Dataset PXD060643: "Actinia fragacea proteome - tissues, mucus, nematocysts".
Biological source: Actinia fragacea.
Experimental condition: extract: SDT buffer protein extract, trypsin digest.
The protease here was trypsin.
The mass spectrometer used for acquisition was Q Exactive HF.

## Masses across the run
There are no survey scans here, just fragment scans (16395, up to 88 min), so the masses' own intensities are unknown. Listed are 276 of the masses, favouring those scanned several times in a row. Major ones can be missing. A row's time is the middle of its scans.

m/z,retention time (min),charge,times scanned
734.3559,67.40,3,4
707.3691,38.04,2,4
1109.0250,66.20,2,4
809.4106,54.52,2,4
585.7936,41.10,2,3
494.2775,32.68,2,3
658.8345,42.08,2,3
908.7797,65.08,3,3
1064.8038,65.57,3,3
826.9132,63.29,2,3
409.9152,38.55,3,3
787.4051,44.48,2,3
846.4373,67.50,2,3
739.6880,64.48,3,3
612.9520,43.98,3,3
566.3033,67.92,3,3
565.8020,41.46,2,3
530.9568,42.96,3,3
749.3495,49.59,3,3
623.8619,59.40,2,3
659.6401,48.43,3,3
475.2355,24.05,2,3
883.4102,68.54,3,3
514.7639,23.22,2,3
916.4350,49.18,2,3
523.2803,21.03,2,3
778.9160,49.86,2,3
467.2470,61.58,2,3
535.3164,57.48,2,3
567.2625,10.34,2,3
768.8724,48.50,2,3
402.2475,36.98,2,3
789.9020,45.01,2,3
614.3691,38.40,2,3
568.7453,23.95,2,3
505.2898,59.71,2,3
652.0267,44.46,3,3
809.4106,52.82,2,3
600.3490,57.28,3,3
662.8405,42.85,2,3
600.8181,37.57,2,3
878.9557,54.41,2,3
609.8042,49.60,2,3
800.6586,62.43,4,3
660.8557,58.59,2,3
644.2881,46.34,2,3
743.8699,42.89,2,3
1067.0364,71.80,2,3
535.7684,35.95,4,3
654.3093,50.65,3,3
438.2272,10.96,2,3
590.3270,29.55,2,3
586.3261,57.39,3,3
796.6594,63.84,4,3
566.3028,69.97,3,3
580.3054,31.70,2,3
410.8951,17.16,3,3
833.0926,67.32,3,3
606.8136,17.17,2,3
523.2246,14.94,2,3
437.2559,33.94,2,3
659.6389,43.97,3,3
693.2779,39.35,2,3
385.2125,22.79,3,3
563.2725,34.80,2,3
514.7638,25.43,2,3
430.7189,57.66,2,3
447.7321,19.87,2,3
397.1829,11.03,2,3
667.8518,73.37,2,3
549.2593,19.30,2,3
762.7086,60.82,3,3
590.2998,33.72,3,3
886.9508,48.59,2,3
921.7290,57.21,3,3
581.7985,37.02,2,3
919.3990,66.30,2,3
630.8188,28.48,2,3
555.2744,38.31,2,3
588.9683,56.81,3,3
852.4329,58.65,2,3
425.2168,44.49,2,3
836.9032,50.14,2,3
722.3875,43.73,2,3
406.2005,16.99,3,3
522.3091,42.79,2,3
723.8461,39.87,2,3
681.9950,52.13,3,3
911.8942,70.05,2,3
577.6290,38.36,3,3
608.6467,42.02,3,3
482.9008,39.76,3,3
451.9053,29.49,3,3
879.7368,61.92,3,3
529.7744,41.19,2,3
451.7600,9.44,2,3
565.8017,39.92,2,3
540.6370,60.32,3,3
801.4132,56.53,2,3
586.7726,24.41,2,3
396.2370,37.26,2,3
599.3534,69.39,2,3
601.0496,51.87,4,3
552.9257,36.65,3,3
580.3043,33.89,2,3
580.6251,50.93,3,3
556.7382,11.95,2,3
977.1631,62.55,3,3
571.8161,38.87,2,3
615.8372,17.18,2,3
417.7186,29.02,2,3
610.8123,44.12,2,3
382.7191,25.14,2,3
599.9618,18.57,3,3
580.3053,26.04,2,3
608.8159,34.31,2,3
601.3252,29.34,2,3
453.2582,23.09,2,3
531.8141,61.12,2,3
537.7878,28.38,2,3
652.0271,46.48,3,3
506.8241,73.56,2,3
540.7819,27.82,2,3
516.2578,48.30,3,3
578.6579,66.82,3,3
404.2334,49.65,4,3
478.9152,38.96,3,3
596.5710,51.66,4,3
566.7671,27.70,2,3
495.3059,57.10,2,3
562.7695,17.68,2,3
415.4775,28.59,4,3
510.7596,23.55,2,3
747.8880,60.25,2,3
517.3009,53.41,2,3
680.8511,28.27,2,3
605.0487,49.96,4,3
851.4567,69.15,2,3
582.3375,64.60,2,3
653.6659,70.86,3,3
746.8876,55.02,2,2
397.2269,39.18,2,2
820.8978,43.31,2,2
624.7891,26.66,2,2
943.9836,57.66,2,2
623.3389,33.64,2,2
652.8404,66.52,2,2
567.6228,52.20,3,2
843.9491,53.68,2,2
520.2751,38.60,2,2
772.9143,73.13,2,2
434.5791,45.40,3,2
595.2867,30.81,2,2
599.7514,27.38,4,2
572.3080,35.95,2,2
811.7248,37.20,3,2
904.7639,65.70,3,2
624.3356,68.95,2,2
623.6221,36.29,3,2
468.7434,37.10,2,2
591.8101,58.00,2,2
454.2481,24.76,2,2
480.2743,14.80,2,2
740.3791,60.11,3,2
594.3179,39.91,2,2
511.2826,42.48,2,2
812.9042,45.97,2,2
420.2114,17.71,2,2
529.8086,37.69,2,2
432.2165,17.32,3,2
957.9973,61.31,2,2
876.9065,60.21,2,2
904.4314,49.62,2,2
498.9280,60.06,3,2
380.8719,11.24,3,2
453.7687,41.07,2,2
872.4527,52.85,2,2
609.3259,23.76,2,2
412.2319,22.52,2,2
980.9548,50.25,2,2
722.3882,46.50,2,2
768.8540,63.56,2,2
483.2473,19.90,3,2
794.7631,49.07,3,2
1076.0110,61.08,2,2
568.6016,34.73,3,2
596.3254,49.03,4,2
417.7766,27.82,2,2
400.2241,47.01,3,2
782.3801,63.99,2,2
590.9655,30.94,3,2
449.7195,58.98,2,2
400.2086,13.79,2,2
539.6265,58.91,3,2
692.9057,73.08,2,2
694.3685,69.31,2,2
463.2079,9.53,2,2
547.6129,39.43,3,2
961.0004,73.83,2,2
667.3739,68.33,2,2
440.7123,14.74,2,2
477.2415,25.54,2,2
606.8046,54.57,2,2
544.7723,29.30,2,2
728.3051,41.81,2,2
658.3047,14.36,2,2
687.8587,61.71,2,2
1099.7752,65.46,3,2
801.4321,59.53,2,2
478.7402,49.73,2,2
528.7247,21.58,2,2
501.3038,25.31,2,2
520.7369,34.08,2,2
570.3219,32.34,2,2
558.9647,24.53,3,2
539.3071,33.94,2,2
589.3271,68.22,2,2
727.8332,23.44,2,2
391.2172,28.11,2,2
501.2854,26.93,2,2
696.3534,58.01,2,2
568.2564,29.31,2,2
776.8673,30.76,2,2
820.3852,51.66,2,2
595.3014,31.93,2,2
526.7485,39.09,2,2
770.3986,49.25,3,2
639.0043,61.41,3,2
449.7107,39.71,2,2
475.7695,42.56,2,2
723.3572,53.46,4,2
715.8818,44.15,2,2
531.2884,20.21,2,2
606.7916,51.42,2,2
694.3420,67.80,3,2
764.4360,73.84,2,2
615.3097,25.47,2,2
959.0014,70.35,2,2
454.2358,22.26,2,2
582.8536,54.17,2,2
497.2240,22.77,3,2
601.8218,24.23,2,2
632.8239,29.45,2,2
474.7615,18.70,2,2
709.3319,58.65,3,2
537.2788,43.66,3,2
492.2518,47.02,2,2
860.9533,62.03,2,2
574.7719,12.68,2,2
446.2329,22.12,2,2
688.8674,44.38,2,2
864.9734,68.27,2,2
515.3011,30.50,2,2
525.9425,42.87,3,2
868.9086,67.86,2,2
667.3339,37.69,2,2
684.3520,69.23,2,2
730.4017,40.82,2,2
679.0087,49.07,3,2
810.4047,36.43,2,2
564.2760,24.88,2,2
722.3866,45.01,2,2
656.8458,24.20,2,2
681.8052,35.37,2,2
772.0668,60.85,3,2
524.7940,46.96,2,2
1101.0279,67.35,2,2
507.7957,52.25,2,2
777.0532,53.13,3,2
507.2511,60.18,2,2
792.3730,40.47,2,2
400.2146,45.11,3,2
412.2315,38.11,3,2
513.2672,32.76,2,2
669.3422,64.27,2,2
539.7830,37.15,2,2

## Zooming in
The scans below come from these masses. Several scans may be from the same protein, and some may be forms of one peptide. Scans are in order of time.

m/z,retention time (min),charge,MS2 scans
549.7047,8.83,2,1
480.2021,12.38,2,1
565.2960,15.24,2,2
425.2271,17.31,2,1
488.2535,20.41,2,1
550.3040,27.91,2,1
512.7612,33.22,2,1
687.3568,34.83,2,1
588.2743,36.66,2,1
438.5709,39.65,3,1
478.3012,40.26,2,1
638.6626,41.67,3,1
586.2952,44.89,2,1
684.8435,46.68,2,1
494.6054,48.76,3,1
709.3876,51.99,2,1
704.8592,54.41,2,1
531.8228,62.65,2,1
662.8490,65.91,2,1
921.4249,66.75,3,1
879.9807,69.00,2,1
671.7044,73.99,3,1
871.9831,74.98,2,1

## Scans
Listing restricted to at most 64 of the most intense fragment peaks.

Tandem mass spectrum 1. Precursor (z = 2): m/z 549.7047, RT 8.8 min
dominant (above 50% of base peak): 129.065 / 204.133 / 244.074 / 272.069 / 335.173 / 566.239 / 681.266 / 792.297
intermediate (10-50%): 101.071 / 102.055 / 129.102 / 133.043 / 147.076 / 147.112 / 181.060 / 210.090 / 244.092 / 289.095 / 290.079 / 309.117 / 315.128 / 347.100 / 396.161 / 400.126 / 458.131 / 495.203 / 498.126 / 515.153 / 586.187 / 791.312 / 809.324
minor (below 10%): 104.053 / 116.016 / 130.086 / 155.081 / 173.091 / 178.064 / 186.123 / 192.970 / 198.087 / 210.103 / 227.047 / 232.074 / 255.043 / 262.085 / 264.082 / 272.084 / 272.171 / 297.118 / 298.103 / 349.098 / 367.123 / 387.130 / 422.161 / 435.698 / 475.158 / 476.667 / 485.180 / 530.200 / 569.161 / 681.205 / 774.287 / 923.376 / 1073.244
Suggested sequence: EC(cam)QDAC(cam)MGK
Match probability: 0.99
Assignments:
147.112 → y1 +K
204.133 → y2 +G
335.173 → y3 +M
495.203 → y4 +C(cam)
566.239 → y5 +A
681.266 → y6 +D
809.324 → y7 +Q
485.180 → y8(2+) +C(cam)
290.079 → b2 +EC(cam)
129.102 → y1-H2O
130.086 → y1-NH3
186.123 → y2-H2O
791.312 → y7-H2O
792.297 → y7-NH3
396.161 → y7-H2O(2+)
476.667 → y8-NH3(2+)
272.069 → b2-H2O
400.126 → b3-H2O
515.153 → b4-H2O
586.187 → b5-H2O
102.055 → a1
262.085 → a2
232.074 → int. AC(cam)
244.092 → int. QD
289.095 → int. C(cam)Q
315.128 → int. QDA
347.100 → int. DAC(cam)
349.098 → int. C(cam)MG
475.158 → int. C(cam)QDA
101.071 → imm Q
104.053 → imm M
133.043 → imm C(cam)

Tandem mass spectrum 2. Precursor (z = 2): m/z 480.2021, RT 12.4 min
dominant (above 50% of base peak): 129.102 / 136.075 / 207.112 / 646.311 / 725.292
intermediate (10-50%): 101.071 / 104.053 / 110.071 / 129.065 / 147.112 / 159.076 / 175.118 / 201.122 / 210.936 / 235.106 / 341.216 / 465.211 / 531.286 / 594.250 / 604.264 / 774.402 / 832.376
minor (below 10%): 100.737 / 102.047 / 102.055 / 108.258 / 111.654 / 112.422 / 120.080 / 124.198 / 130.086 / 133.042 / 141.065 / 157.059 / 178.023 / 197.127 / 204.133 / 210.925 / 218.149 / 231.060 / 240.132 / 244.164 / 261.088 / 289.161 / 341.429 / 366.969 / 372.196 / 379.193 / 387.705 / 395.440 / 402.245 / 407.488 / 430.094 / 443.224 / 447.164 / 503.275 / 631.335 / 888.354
Suggested sequence: AYMEC(cam)SAK
Match probability: 0.99
Assignments:
147.112 → y1 +K
218.149 → y2 +A
465.211 → y4 +C(cam)S
594.250 → y5 +E
725.292 → y6 +M
888.354 → y7 +Y
235.106 → b2 +AY
129.102 → y1-H2O
130.086 → y1-NH3
201.122 → y2-NH3
207.112 → a2
141.065 → int. SA-H2O
159.076 → int. SA
261.088 → int. ME
102.055 → imm E
104.053 → imm M
133.042 → imm C(cam)
136.075 → imm Y

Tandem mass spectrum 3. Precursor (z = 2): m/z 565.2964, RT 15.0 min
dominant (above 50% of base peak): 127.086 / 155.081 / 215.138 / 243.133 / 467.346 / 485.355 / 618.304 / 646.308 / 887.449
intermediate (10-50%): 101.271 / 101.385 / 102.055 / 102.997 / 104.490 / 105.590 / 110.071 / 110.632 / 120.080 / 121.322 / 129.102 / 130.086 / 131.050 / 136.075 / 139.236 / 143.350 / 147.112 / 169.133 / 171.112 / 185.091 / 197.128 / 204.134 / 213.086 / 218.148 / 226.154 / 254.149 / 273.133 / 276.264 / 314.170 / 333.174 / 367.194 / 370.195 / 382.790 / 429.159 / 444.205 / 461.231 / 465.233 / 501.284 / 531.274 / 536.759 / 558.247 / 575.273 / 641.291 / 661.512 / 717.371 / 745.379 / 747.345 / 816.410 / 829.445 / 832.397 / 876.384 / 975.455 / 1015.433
Suggested sequence: LEAAVANQEGK
Match probability: 0.99
Assignments:
147.112 → y1 +K
204.134 → y2 +G
333.174 → y3 +E
461.231 → y4 +Q
575.273 → y5 +N
646.308 → y6 +A
745.379 → y7 +V
816.410 → y8 +A
887.449 → y9 +A
243.133 → b2 +LE
314.170 → b3 +A
129.102 → y1-H2O
130.086 → y1-NH3
444.205 → y4-NH3
558.247 → y5-NH3
367.194 → b4-H2O
215.138 → a2
102.055 → imm E

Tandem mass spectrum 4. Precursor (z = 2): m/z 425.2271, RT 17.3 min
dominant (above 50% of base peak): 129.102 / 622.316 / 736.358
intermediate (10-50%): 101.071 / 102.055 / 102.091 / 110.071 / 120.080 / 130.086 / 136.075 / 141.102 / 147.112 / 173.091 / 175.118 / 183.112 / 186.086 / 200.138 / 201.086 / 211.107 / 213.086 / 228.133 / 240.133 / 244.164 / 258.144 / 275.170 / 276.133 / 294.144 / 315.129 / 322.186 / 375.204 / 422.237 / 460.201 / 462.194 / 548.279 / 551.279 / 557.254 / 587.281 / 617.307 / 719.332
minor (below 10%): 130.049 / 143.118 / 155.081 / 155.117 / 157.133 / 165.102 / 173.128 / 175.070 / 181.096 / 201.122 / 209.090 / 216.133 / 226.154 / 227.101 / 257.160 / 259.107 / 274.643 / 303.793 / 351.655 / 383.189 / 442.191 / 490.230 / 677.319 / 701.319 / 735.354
Suggested sequence: LNAEFQK
Match probability: 0.95
Assignments:
147.112 → y1 +K
275.170 → y2 +Q
422.237 → y3 +F
551.279 → y4 +E
622.316 → y5 +A
736.358 → y6 +N
228.133 → b2 +LN
129.102 → y1-H2O
130.086 → y1-NH3
257.160 → y2-H2O
258.144 → y2-NH3
719.332 → y6-NH3
211.107 → b2-NH3
200.138 → a2
315.129 → int. NAE
462.194 → int. NAEF
101.071 → imm Q
102.055 → imm E
120.080 → imm F

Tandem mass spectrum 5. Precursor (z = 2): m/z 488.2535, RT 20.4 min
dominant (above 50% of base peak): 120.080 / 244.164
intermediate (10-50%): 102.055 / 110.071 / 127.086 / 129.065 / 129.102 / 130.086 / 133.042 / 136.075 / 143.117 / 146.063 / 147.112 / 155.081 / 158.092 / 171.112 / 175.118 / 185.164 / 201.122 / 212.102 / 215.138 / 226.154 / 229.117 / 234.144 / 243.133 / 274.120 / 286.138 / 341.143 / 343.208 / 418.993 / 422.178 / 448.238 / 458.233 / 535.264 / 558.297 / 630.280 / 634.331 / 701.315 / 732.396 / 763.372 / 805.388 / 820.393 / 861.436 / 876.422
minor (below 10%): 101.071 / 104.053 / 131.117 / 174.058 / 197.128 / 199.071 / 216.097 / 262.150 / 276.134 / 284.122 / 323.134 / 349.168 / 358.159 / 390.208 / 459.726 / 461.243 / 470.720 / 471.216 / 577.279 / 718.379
Suggested sequence: VADIEVDSK
Match probability: 0.99
Assignments:
147.112 → y1 +K
234.144 → y2 +S
349.168 → y3 +D
448.238 → y4 +V
577.279 → y5 +E
805.388 → y7 +DI
876.422 → y8 +A
171.112 → b2 +VA
286.138 → b3 +D
129.102 → y1-H2O
130.086 → y1-NH3
143.117 → a2
102.055 → imm E

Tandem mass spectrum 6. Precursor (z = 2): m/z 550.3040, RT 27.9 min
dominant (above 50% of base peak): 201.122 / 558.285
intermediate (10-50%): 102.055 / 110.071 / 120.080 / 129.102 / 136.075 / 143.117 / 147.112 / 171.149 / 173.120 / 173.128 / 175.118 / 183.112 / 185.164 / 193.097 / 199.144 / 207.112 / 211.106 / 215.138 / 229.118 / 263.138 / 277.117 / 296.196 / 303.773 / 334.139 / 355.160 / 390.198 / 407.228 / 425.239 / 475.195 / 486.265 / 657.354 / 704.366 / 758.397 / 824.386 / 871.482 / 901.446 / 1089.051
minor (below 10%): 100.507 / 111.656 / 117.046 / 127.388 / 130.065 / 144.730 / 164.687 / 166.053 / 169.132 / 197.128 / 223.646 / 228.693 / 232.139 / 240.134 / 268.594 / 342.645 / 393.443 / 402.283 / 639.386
Suggested sequence: EVITVPAGEGK
Match probability: 0.99
Assignments:
147.112 → y1 +K
390.198 → y4 +GEG
558.285 → y6 +PA
657.354 → y7 +V
758.397 → y8 +T
871.482 → y9 +I
229.118 → b2 +EV
129.102 → y1-H2O
211.106 → b2-H2O
425.239 → b4-H2O
102.055 → a1
201.122 → a2
355.160 → int. PAGE

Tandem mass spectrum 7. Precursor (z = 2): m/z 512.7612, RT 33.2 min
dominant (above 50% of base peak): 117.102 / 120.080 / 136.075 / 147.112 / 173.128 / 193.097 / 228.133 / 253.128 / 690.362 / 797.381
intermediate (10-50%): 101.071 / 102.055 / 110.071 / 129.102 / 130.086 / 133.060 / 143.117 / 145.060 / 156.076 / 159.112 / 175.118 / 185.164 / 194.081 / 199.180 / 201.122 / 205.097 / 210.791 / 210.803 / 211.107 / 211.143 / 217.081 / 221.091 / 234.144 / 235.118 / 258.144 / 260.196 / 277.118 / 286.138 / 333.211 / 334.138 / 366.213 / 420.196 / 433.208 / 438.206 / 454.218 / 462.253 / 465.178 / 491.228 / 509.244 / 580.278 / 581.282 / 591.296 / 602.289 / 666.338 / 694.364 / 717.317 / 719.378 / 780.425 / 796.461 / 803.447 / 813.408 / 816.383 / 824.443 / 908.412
Suggested sequence: VQMGFEVSK
Match probability: 0.99
Assignments:
147.112 → y1 +K
234.144 → y2 +S
333.211 → y3 +V
462.253 → y4 +E
666.338 → y6 +GF
797.381 → y7 +M
228.133 → b2 +VQ
129.102 → y1-H2O
130.086 → y1-NH3
908.412 → y8-NH3
454.218 → y8-H2O(2+)
211.107 → b2-NH3
334.138 → int. GFE
433.208 → int. GFEV
465.178 → int. MGFE
101.071 → imm Q
102.055 → imm E
120.080 → imm F

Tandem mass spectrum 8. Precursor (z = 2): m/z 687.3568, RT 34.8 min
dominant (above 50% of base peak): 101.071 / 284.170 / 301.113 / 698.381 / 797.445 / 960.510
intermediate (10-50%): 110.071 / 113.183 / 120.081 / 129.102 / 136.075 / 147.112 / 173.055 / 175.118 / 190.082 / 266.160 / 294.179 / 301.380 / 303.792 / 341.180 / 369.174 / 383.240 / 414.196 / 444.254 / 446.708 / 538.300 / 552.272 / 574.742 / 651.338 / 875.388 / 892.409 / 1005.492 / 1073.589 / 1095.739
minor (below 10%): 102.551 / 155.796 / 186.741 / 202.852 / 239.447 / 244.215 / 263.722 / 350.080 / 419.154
Suggested sequence: DGQLYVSEVVHK
Match probability: 0.99
Assignments:
147.112 → y1 +K
284.170 → y2 +H
383.240 → y3 +V
698.381 → y6 +SEV
797.445 → y7 +V
960.510 → y8 +Y
1073.589 → y9 +L
173.055 → b2 +DG
301.113 → b3 +Q
414.196 → b4 +L
892.409 → b8
129.102 → y1-H2O
266.160 → y2-H2O
341.180 → y6-NH3(2+)
101.071 → imm Q
110.071 → imm H
136.075 → imm Y

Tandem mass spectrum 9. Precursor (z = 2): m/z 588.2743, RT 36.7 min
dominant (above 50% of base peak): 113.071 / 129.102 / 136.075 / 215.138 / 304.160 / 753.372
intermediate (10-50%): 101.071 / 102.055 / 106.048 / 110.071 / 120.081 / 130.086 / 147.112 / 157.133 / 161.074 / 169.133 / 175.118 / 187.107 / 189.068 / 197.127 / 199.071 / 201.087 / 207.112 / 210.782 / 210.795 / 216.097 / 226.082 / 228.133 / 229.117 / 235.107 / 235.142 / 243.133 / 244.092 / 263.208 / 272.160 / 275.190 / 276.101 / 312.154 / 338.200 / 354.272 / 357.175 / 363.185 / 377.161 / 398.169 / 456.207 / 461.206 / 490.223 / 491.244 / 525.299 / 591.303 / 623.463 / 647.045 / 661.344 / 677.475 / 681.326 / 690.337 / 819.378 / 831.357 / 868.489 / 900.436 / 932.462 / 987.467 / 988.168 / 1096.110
Suggested sequence: GMSFYVQTDK
Match probability: 0.99
Assignments:
147.112 → y1 +K
363.185 → y3 +TD
491.244 → y4 +Q
753.372 → y6 +YV
900.436 → y7 +F
987.467 → y8 +S
189.068 → b2 +GM
276.101 → b3 +S
129.102 → y1-H2O
130.086 → y1-NH3
161.074 → a2
398.169 → int. SFY
101.071 → imm Q
120.081 → imm F
136.075 → imm Y

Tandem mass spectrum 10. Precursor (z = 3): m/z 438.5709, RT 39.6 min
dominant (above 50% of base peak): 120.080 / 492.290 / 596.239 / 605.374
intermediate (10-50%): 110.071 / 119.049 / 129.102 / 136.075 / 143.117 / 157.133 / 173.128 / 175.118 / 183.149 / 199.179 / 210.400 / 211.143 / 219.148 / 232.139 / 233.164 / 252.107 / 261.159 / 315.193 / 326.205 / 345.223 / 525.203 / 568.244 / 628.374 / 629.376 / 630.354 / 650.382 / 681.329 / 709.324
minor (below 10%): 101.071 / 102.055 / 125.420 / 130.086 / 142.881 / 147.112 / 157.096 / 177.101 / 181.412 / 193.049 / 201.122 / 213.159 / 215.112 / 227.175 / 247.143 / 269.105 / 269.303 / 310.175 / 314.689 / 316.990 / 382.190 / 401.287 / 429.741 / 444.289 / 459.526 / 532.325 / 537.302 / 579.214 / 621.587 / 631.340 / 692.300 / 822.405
Suggested sequence: HNESGAILFIGR
Match probability: 0.99
Assignments:
175.118 → y1 +R
232.139 → y2 +G
345.223 → y3 +I
492.290 → y4 +F
605.374 → y5 +L
252.107 → b2 +HN
525.203 → b5 +ESG
596.239 → b6 +A
709.324 → b7 +I
822.405 → b8 +L
215.112 → y2-NH3
579.214 → b6-NH3
692.300 → b7-NH3
568.244 → a6
681.329 → a7
199.179 → int. IL-CO
227.175 → int. IL
233.164 → int. LF-CO
261.159 → int. LF
102.055 → imm E
110.071 → imm H
120.080 → imm F

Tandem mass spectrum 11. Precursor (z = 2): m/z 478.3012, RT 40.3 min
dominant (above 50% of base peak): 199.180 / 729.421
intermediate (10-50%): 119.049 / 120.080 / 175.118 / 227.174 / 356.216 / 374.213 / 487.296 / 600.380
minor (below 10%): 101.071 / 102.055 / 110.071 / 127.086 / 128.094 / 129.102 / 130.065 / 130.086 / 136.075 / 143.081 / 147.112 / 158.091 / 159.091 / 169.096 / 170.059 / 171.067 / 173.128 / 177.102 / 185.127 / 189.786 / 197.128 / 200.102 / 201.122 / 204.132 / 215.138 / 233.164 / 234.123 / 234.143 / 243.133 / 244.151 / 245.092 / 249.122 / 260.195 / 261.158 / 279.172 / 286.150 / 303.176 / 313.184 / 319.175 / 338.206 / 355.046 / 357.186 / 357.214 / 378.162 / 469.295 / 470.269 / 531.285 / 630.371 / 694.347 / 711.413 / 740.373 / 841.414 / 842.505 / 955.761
Suggested sequence: LIEIIAQR
Match probability: 0.99
Assignments:
175.118 → y1 +R
303.176 → y2 +Q
374.213 → y3 +A
487.296 → y4 +I
244.151 → y4(2+)
600.380 → y5 +I
729.421 → y6 +E
842.505 → y7 +I
227.174 → b2 +LI
356.216 → b3 +E
469.295 → b4 +I
158.091 → y1-NH3
286.150 → y2-NH3
357.186 → y3-NH3
470.269 → y4-NH3
711.413 → y6-H2O
338.206 → b3-H2O
199.180 → a2
185.127 → int. IA
200.102 → int. AQ
215.138 → int. IE-CO
243.133 → int. IE
313.184 → int. IAQ
101.071 → imm Q
102.055 → imm E

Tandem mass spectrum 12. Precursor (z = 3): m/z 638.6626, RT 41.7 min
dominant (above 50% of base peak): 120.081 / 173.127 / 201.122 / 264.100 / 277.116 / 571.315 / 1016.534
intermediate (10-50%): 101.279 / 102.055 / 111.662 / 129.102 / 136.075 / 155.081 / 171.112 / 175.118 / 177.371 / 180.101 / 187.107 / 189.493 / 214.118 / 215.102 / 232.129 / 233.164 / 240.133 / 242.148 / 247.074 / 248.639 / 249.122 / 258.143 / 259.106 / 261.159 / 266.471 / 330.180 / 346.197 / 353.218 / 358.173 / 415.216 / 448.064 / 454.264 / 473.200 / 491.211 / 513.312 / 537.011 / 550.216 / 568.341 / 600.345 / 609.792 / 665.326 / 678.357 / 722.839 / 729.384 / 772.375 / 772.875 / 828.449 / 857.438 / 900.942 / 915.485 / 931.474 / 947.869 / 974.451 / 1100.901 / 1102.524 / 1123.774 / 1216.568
Suggested sequence: IGSLVDINQC(cam)KDPEGLR
Match probability: 0.99
Assignments:
175.118 → y1 +R
571.315 → y5
1102.524 → y9
1216.568 → y10 +N
665.326 → y11(2+) +I
722.839 → y12(2+) +D
772.375 → y13(2+) +V
900.942 → y16(2+) +GSL
171.112 → b2 +IG
258.143 → b3 +S
240.133 → b3-H2O
353.218 → b4-H2O
415.216 → int. SLVD
102.055 → imm E
772.875 → y13(2+)+i

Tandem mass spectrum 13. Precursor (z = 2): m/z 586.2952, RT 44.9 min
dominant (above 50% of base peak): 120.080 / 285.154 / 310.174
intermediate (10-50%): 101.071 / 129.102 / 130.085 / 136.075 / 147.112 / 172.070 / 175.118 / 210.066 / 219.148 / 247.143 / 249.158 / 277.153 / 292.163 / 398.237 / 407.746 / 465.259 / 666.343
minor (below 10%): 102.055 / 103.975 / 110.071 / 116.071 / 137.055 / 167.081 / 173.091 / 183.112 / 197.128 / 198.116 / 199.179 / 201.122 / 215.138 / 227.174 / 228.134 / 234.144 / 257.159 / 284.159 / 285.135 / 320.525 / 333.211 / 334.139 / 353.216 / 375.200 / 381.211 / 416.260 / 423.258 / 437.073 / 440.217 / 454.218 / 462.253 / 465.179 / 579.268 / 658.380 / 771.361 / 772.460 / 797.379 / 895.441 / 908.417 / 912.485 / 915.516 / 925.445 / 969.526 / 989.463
Against scan 7, this peptide measures about 147.07 Da heavier. Recurring here: scan 7's y1, y2, y3, y4, y6 and y7. Moved by the same mass: that scan's b2 to 375.200 (b3 here).
Suggested sequence: FVQMGFEVSK
Match probability: 0.99
Assignments:
147.112 → y1 +K
234.144 → y2 +S
333.211 → y3 +V
462.253 → y4 +E
666.343 → y6 +GF
797.379 → y7 +M
925.445 → y8 +Q
247.143 → b2 +FV
375.200 → b3 +Q
129.102 → y1-H2O
130.085 → y1-NH3
908.417 → y8-NH3
454.218 → y8-H2O(2+)
219.148 → a2
334.139 → int. GFE
465.179 → int. MGFE
101.071 → imm Q
102.055 → imm E
120.080 → imm F

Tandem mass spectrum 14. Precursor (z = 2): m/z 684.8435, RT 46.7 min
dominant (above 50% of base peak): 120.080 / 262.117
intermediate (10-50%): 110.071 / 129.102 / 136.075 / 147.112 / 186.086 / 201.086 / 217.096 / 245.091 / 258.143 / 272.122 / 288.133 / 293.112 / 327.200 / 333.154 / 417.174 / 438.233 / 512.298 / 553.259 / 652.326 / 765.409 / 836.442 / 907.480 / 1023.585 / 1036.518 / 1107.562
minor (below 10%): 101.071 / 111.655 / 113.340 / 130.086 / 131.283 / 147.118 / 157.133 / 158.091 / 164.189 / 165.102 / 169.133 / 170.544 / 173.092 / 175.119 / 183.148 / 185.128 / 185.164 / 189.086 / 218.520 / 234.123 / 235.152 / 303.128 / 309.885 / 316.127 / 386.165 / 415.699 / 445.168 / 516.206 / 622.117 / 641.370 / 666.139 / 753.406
Suggested sequence: FNAEAALVDYQK
Match probability: 0.99
Assignments:
147.112 → y1 +K
438.233 → y3 +YQ
553.259 → y4 +D
652.326 → y5 +V
765.409 → y6 +L
836.442 → y7 +A
907.480 → y8 +A
1036.518 → y9 +E
1107.562 → y10 +A
262.117 → b2 +FN
333.154 → b3 +A
129.102 → y1-H2O
130.086 → y1-NH3
258.143 → y2-NH3
245.091 → b2-NH3
316.127 → b3-NH3
445.168 → b4-NH3
516.206 → b5-NH3
234.123 → a2
157.133 → int. AL-CO
158.091 → int. NA-CO
173.092 → int. AE-CO
185.128 → int. AL
186.086 → int. NA
201.086 → int. AE
272.122 → int. AEA
386.165 → int. NAEA
101.071 → imm Q
120.080 → imm F
136.075 → imm Y

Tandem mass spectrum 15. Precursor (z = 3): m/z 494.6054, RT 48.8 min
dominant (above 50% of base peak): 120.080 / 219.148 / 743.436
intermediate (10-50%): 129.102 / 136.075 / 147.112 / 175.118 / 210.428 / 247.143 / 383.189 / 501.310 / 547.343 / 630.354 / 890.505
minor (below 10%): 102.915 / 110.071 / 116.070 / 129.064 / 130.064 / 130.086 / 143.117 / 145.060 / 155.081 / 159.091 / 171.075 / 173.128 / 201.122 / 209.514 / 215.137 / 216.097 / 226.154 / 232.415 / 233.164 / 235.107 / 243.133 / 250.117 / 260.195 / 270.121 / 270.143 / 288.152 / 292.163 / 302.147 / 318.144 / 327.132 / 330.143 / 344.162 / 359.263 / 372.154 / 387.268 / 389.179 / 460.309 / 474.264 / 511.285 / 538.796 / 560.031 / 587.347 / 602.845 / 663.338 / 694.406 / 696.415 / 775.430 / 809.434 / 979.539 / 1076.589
Suggested sequence: NYKPGLDFSTVLK
Match probability: 0.99
Assignments:
147.112 → y1 +K
260.195 → y2 +L
359.263 → y3 +V
460.309 → y4 +T
547.343 → y5 +S
694.406 → y6 +F
809.434 → y7 +D
979.539 → y9 +GL
1076.589 → y10 +P
538.796 → y10(2+)
602.845 → y11(2+) +K
129.102 → y1-H2O
130.086 → y1-NH3
389.179 → b3-NH3
250.117 → a2
270.143 → int. STV-H2O
288.152 → int. STV
383.189 → int. PGLD
120.080 → imm F
136.075 → imm Y

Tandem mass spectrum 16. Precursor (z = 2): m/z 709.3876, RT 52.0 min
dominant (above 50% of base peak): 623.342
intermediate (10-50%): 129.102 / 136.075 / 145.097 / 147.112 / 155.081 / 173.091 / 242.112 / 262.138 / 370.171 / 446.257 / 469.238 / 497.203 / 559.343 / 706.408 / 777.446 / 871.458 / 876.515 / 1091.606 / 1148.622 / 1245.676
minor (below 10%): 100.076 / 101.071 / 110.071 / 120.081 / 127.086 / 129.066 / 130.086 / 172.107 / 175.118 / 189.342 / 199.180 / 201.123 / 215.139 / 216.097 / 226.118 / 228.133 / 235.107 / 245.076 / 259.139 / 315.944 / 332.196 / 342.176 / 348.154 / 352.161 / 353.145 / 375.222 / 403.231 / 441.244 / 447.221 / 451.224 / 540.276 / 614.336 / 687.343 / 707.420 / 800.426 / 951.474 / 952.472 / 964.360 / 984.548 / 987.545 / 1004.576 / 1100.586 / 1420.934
Suggested sequence: ATPGSQVAFLAIDK
Match probability: 0.99
Assignments:
147.112 → y1 +K
262.138 → y2 +D
375.222 → y3 +I
446.257 → y4 +A
559.343 → y5 +L
706.408 → y6 +F
777.446 → y7 +A
876.515 → y8 +V
1004.576 → y9 +Q
1091.606 → y10 +S
1148.622 → y11 +G
1245.676 → y12 +P
623.342 → y12(2+)
173.091 → b2 +AT
129.102 → y1-H2O
130.086 → y1-NH3
987.545 → y9-NH3
614.336 → y12-H2O(2+)
155.081 → b2-H2O
145.097 → a2
216.097 → int. SQ
228.133 → int. QV
242.112 → int. PGS
332.196 → int. AFL
370.171 → int. PGSQ
403.231 → int. AFLA
469.238 → int. PGSQV
540.276 → int. PGSQVA
101.071 → imm Q
120.081 → imm F

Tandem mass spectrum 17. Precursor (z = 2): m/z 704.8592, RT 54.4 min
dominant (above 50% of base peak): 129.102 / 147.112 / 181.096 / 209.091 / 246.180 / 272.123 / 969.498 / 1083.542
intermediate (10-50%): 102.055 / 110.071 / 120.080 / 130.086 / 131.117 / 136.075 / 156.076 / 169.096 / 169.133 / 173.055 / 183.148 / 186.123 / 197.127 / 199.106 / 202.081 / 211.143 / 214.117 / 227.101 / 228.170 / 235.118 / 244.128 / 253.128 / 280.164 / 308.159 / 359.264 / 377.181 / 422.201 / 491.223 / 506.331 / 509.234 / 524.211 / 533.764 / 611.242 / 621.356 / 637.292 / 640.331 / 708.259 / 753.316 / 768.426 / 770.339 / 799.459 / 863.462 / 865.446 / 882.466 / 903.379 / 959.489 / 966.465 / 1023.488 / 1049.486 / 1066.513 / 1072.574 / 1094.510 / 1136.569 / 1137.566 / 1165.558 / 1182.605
Suggested sequence: EPVNSNFDFIVK
Match probability: 0.99
Assignments:
147.112 → y1 +K
246.180 → y2 +V
359.264 → y3 +I
506.331 → y4 +F
621.356 → y5 +D
768.426 → y6 +F
882.466 → y7 +N
969.498 → y8 +S
1083.542 → y9 +N
1182.605 → y10 +V
640.331 → y11(2+) +P
227.101 → b2 +EP
903.379 → b8
129.102 → y1-H2O
130.086 → y1-NH3
228.170 → y2-H2O
865.446 → y7-NH3
1066.513 → y9-NH3
533.764 → y9-NH3(2+)
209.091 → b2-H2O
308.159 → b3-H2O
422.201 → b4-H2O
509.234 → b5-H2O
770.339 → b7-H2O
102.055 → a1
199.106 → a2
169.133 → int. PV-CO
186.123 → int. VN-CO
197.127 → int. PV
202.081 → int. NS
214.117 → int. VN
524.211 → int. NFDF
120.080 → imm F

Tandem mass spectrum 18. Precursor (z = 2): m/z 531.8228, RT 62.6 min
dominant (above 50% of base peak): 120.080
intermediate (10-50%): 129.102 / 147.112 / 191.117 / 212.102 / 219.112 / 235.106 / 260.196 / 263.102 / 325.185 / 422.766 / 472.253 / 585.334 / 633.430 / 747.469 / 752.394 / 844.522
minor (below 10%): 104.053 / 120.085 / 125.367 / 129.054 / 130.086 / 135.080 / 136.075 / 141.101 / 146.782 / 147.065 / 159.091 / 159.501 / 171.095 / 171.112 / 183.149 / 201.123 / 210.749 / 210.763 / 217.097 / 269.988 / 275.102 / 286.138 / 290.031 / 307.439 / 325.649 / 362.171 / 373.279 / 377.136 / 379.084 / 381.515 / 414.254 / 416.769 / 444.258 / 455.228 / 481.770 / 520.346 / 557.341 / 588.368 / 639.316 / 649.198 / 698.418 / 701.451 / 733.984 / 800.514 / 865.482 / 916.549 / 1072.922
Suggested sequence: FAPNIFILK
Match probability: 0.99
Assignments:
147.112 → y1 +K
260.196 → y2 +L
373.279 → y3 +I
520.346 → y4 +F
633.430 → y5 +I
747.469 → y6 +N
844.522 → y7 +P
422.766 → y7(2+)
219.112 → b2 +FA
129.102 → y1-H2O
130.086 → y1-NH3
414.254 → y7-NH3(2+)
191.117 → a2
212.102 → int. PN
325.185 → int. PNI
472.253 → int. PNIF
585.334 → int. PNIFI
698.418 → int. PNIFIL
120.080 → imm F

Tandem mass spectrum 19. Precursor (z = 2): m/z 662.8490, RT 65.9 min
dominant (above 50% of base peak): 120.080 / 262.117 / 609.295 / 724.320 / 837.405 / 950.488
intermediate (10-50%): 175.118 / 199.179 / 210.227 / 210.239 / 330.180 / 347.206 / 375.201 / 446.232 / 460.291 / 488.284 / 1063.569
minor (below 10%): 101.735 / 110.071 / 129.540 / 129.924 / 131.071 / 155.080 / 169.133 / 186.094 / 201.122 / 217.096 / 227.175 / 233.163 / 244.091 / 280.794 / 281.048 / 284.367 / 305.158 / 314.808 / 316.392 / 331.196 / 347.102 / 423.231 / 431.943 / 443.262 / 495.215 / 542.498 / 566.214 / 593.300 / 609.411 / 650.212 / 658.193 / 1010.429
Suggested sequence: GGFILLDGETFR
Match probability: 0.99
Assignments:
175.118 → y1 +R
423.231 → y3 +TF
609.295 → y5 +GE
724.320 → y6 +D
837.405 → y7 +L
950.488 → y8 +L
1063.569 → y9 +I
262.117 → b3 +GGF
375.201 → b4 +I
488.284 → b5 +L
305.158 → y2-NH3
347.206 → a4
460.291 → a5
199.179 → int. IL-CO
227.175 → int. IL
120.080 → imm F

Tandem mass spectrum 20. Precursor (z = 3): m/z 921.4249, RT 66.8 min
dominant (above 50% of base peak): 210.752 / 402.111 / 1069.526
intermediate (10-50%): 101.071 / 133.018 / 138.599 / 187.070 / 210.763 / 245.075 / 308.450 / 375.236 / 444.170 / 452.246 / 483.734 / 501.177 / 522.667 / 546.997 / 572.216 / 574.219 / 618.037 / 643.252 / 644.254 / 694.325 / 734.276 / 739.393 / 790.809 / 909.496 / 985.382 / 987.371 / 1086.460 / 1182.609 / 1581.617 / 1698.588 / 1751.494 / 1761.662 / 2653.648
Suggested sequence: ADQELM(ox)M(ox)YSHDNIIC(cam)GITSVAFSK
Match probability: 0.90
Assignments:
452.246 → y4
739.393 → y7 +TSV
909.496 → y9 +GI
1069.526 → y10 +C(cam)
1182.609 → y11 +I
187.070 → b2 +AD
444.170 → b4 +QE
734.276 → b12(2+)
790.809 → b13(2+) +I
101.071 → imm Q

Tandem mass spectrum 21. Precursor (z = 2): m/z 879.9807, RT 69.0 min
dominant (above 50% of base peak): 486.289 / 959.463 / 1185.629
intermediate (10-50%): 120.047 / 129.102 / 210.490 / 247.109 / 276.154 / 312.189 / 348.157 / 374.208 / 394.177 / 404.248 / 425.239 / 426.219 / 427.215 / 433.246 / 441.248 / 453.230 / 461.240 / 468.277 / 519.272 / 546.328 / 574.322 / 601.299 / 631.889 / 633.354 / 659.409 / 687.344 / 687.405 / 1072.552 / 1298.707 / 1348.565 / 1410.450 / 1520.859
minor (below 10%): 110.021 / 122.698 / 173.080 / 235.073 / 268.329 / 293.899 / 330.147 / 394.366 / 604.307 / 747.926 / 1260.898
Suggested sequence: ISM(ox)IILLPDEVDGLSK
Match probability: 0.90
Assignments:
404.248 → y4
519.272 → y5 +D
959.463 → y9
1072.552 → y10 +L
1185.629 → y11 +L
1298.707 → y12 +I
348.157 → b3 +ISM(ox)
461.240 → b4 +I
574.322 → b5 +I
687.405 → b6 +L
129.102 → y1-H2O
330.147 → b3-H2O
433.246 → a4
546.328 → a5
659.409 → a6
235.073 → int. SM(ox)
374.208 → int. M(ox)II

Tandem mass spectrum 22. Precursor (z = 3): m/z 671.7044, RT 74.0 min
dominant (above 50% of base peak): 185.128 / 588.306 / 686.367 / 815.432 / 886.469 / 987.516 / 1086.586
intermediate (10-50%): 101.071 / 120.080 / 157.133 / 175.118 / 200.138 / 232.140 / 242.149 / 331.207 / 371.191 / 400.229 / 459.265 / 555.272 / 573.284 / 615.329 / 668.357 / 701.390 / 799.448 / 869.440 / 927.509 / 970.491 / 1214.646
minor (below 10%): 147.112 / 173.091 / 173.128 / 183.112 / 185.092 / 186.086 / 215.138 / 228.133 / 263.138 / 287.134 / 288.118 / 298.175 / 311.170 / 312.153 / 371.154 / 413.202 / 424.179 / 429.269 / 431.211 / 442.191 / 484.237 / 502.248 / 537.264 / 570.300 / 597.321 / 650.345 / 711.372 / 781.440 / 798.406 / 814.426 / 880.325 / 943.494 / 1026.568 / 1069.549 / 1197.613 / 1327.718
Suggested sequence: IAADTTLLQVTANLEQVGR
Match probability: 0.99
Assignments:
175.118 → y1 +R
232.140 → y2 +G
331.207 → y3 +V
459.265 → y4 +Q
588.306 → y5 +E
701.390 → y6 +L
815.432 → y7 +N
886.469 → y8 +A
987.516 → y9 +T
1086.586 → y10 +V
1214.646 → y11 +Q
1327.718 → y12 +L
185.128 → b2 +IA
371.191 → b4 +AD
573.284 → b6 +TT
686.367 → b7 +L
799.448 → b8 +L
927.509 → b9 +Q
1026.568 → b10 +V
570.300 → y5-H2O
798.406 → y7-NH3
869.440 → y8-NH3
970.491 → y9-NH3
1069.549 → y10-NH3
1197.613 → y11-NH3
555.272 → b6-H2O
668.357 → b7-H2O
781.440 → b8-H2O
157.133 → a2
173.091 → int. TA
186.086 → int. AN
200.138 → int. QV-CO
215.138 → int. TL
228.133 → int. QV
242.149 → int. LQ
287.134 → int. TAN
288.118 → int. ADT
429.269 → int. TTLL
431.211 → int. DTTL
101.071 → imm Q

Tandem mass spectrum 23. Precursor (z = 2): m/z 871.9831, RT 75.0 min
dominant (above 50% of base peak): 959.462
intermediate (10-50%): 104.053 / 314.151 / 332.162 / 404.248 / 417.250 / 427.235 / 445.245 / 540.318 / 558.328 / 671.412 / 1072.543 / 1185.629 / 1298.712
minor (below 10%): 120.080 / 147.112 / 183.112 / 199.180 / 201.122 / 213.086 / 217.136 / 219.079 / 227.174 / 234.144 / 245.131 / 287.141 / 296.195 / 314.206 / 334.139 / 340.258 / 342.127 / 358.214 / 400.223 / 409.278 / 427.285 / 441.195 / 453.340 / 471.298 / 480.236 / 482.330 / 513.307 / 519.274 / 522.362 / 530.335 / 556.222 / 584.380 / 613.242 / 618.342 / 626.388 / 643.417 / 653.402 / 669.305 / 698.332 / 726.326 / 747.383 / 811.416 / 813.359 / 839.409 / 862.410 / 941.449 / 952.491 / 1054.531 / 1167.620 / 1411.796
Against scan 21, this peptide measures about 16.00 Da lighter. The peaks in common include scan 21's y4, y5, y9, y10, y11 and y12. Moved by the same mass: scan 21's b3 to 332.162, b4 to 445.245, b5 to 558.328, b6 to 671.412.
Suggested sequence: ISMIILLPDEVDGLSK
Match probability: 0.99
Assignments:
147.112 → y1 +K
234.144 → y2 +S
404.248 → y4 +GL
519.274 → y5 +D
618.342 → y6 +V
747.383 → y7 +E
862.410 → y8 +D
959.462 → y9 +P
480.236 → y9(2+)
1072.543 → y10 +L
1185.629 → y11 +L
1298.712 → y12 +I
1411.796 → y13 +I
201.122 → b2 +IS
332.162 → b3 +M
445.245 → b4 +I
558.328 → b5 +I
671.412 → b6 +L
941.449 → y9-H2O
1054.531 → y10-H2O
1167.620 → y11-H2O
183.112 → b2-H2O
314.151 → b3-H2O
427.235 → b4-H2O
540.318 → b5-H2O
653.402 → b6-H2O
417.250 → a4
530.335 → a5
643.417 → a6
199.180 → int. II-CO
213.086 → int. PD
217.136 → int. MI-CO
219.079 → int. SM
227.174 → int. II
245.131 → int. MI
340.258 → int. IIL
342.127 → int. PDE
358.214 → int. MII
441.195 → int. PDEV
453.340 → int. IILL
471.298 → int. MIIL
556.222 → int. PDEVD
613.242 → int. PDEVDG
104.053 → imm M

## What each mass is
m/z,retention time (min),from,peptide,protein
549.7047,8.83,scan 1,EC(cam)QDAC(cam)MGK,KappaPI-actitoxin-Avd3e-like (A0A6P8HTQ4)
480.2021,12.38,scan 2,AYMEC(cam)SAK,Ras-like GTP-binding protein RHO (A0A6P8IVC8)
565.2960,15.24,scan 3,LEAAVANQEGK,"Thioredoxin, mitochondrial-like (A0A6P8HUS7)"
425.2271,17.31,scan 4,LNAEFQK,Leukocyte elastase inhibitor-like (A0A6P8HXD8)
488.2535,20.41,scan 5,VADIEVDSK,Ras-like GTP-binding protein RHO (A0A6P8IVC8)
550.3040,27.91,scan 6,EVITVPAGEGK,CD109 antigen (A0A6P8I7L3)
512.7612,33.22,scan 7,VQMGFEVSK,Leukocyte elastase inhibitor-like (A0A6P8HXD8)
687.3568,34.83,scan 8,DGQLYVSEVVHK,Leukocyte elastase inhibitor-like (A0A6P8HXD8)
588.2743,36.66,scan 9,GMSFYVQTDK,CD109 antigen (A0A6P8I7L3)
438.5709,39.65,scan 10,HNESGAILFIGR,Leukocyte elastase inhibitor-like (A0A6P8HXD8)
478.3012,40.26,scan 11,LIEIIAQR,Annexin (A0A6P8JAL5)
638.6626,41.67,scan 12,IGSLVDINQC(cam)KDPEGLR,Protein mago nashi homolog (A0A6P8H409)
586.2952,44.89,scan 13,FVQMGFEVSK,Leukocyte elastase inhibitor-like (A0A6P8HXD8)
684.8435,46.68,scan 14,FNAEAALVDYQK,Leukocyte elastase inhibitor-like (A0A6P8HXD8)
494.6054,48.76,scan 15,NYKPGLDFSTVLK,CD109 antigen (A0A6P8I7L3)
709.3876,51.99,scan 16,ATPGSQVAFLAIDK,CD109 antigen (A0A6P8I7L3)
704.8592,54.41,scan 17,EPVNSNFDFIVK,CD109 antigen (A0A6P8I7L3)
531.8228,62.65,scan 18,FAPNIFILK,CD109 antigen (A0A6P8I7L3)
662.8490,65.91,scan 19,GGFILLDGETFR,Methanethiol oxidase (A0A6P8IIG1)
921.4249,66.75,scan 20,ADQELM(ox)M(ox)YSHDNIIC(cam)GITSVAFSK,Guanine nucleotide-binding protein subunit beta-1 (A0A6P8I946)
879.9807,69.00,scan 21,ISM(ox)IILLPDEVDGLSK,Leukocyte elastase inhibitor-like (A0A6P8HXD8)
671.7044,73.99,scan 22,IAADTTLLQVTANLEQVGR,Guanine nucleotide-binding protein subunit beta-1 (A0A6P8I946)
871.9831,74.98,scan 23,ISMIILLPDEVDGLSK,Leukocyte elastase inhibitor-like (A0A6P8HXD8)

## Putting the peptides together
- Scans 2 and 5: 2 peptides of Ras-like GTP-binding protein RHO (LOC116305465, A0A6P8IVC8, Actinia tenebrosa). These scans cover residues 43-51 and 155-162 of its 192 residues.
- Scans 4, 7, 8, 10, 13, 14, 21 and 23: 7 peptides of Leukocyte elastase inhibitor-like (LOC116293968, A0A6P8HXD8, Actinia tenebrosa). These scans cover residues 106-112, 134-143, 153-164, 267-282, 348-359 and 402-413 of its 418 residues.
- Scans 6, 9, 15, 16, 17 and 18: 6 peptides of CD109 antigen (LOC116299474, A0A6P8I7L3, Actinia tenebrosa). These scans cover residues 124-133, 355-367, 573-586, 833-843, 954-962 and 1302-1313 of its 1492 residues.
- Scans 20 and 22: 2 peptides of Guanine nucleotide-binding protein subunit beta-1 (LOC116297525, A0A6P8I946, Actinia tenebrosa). These scans cover residues 24-42 and 257-280 of its 340 residues.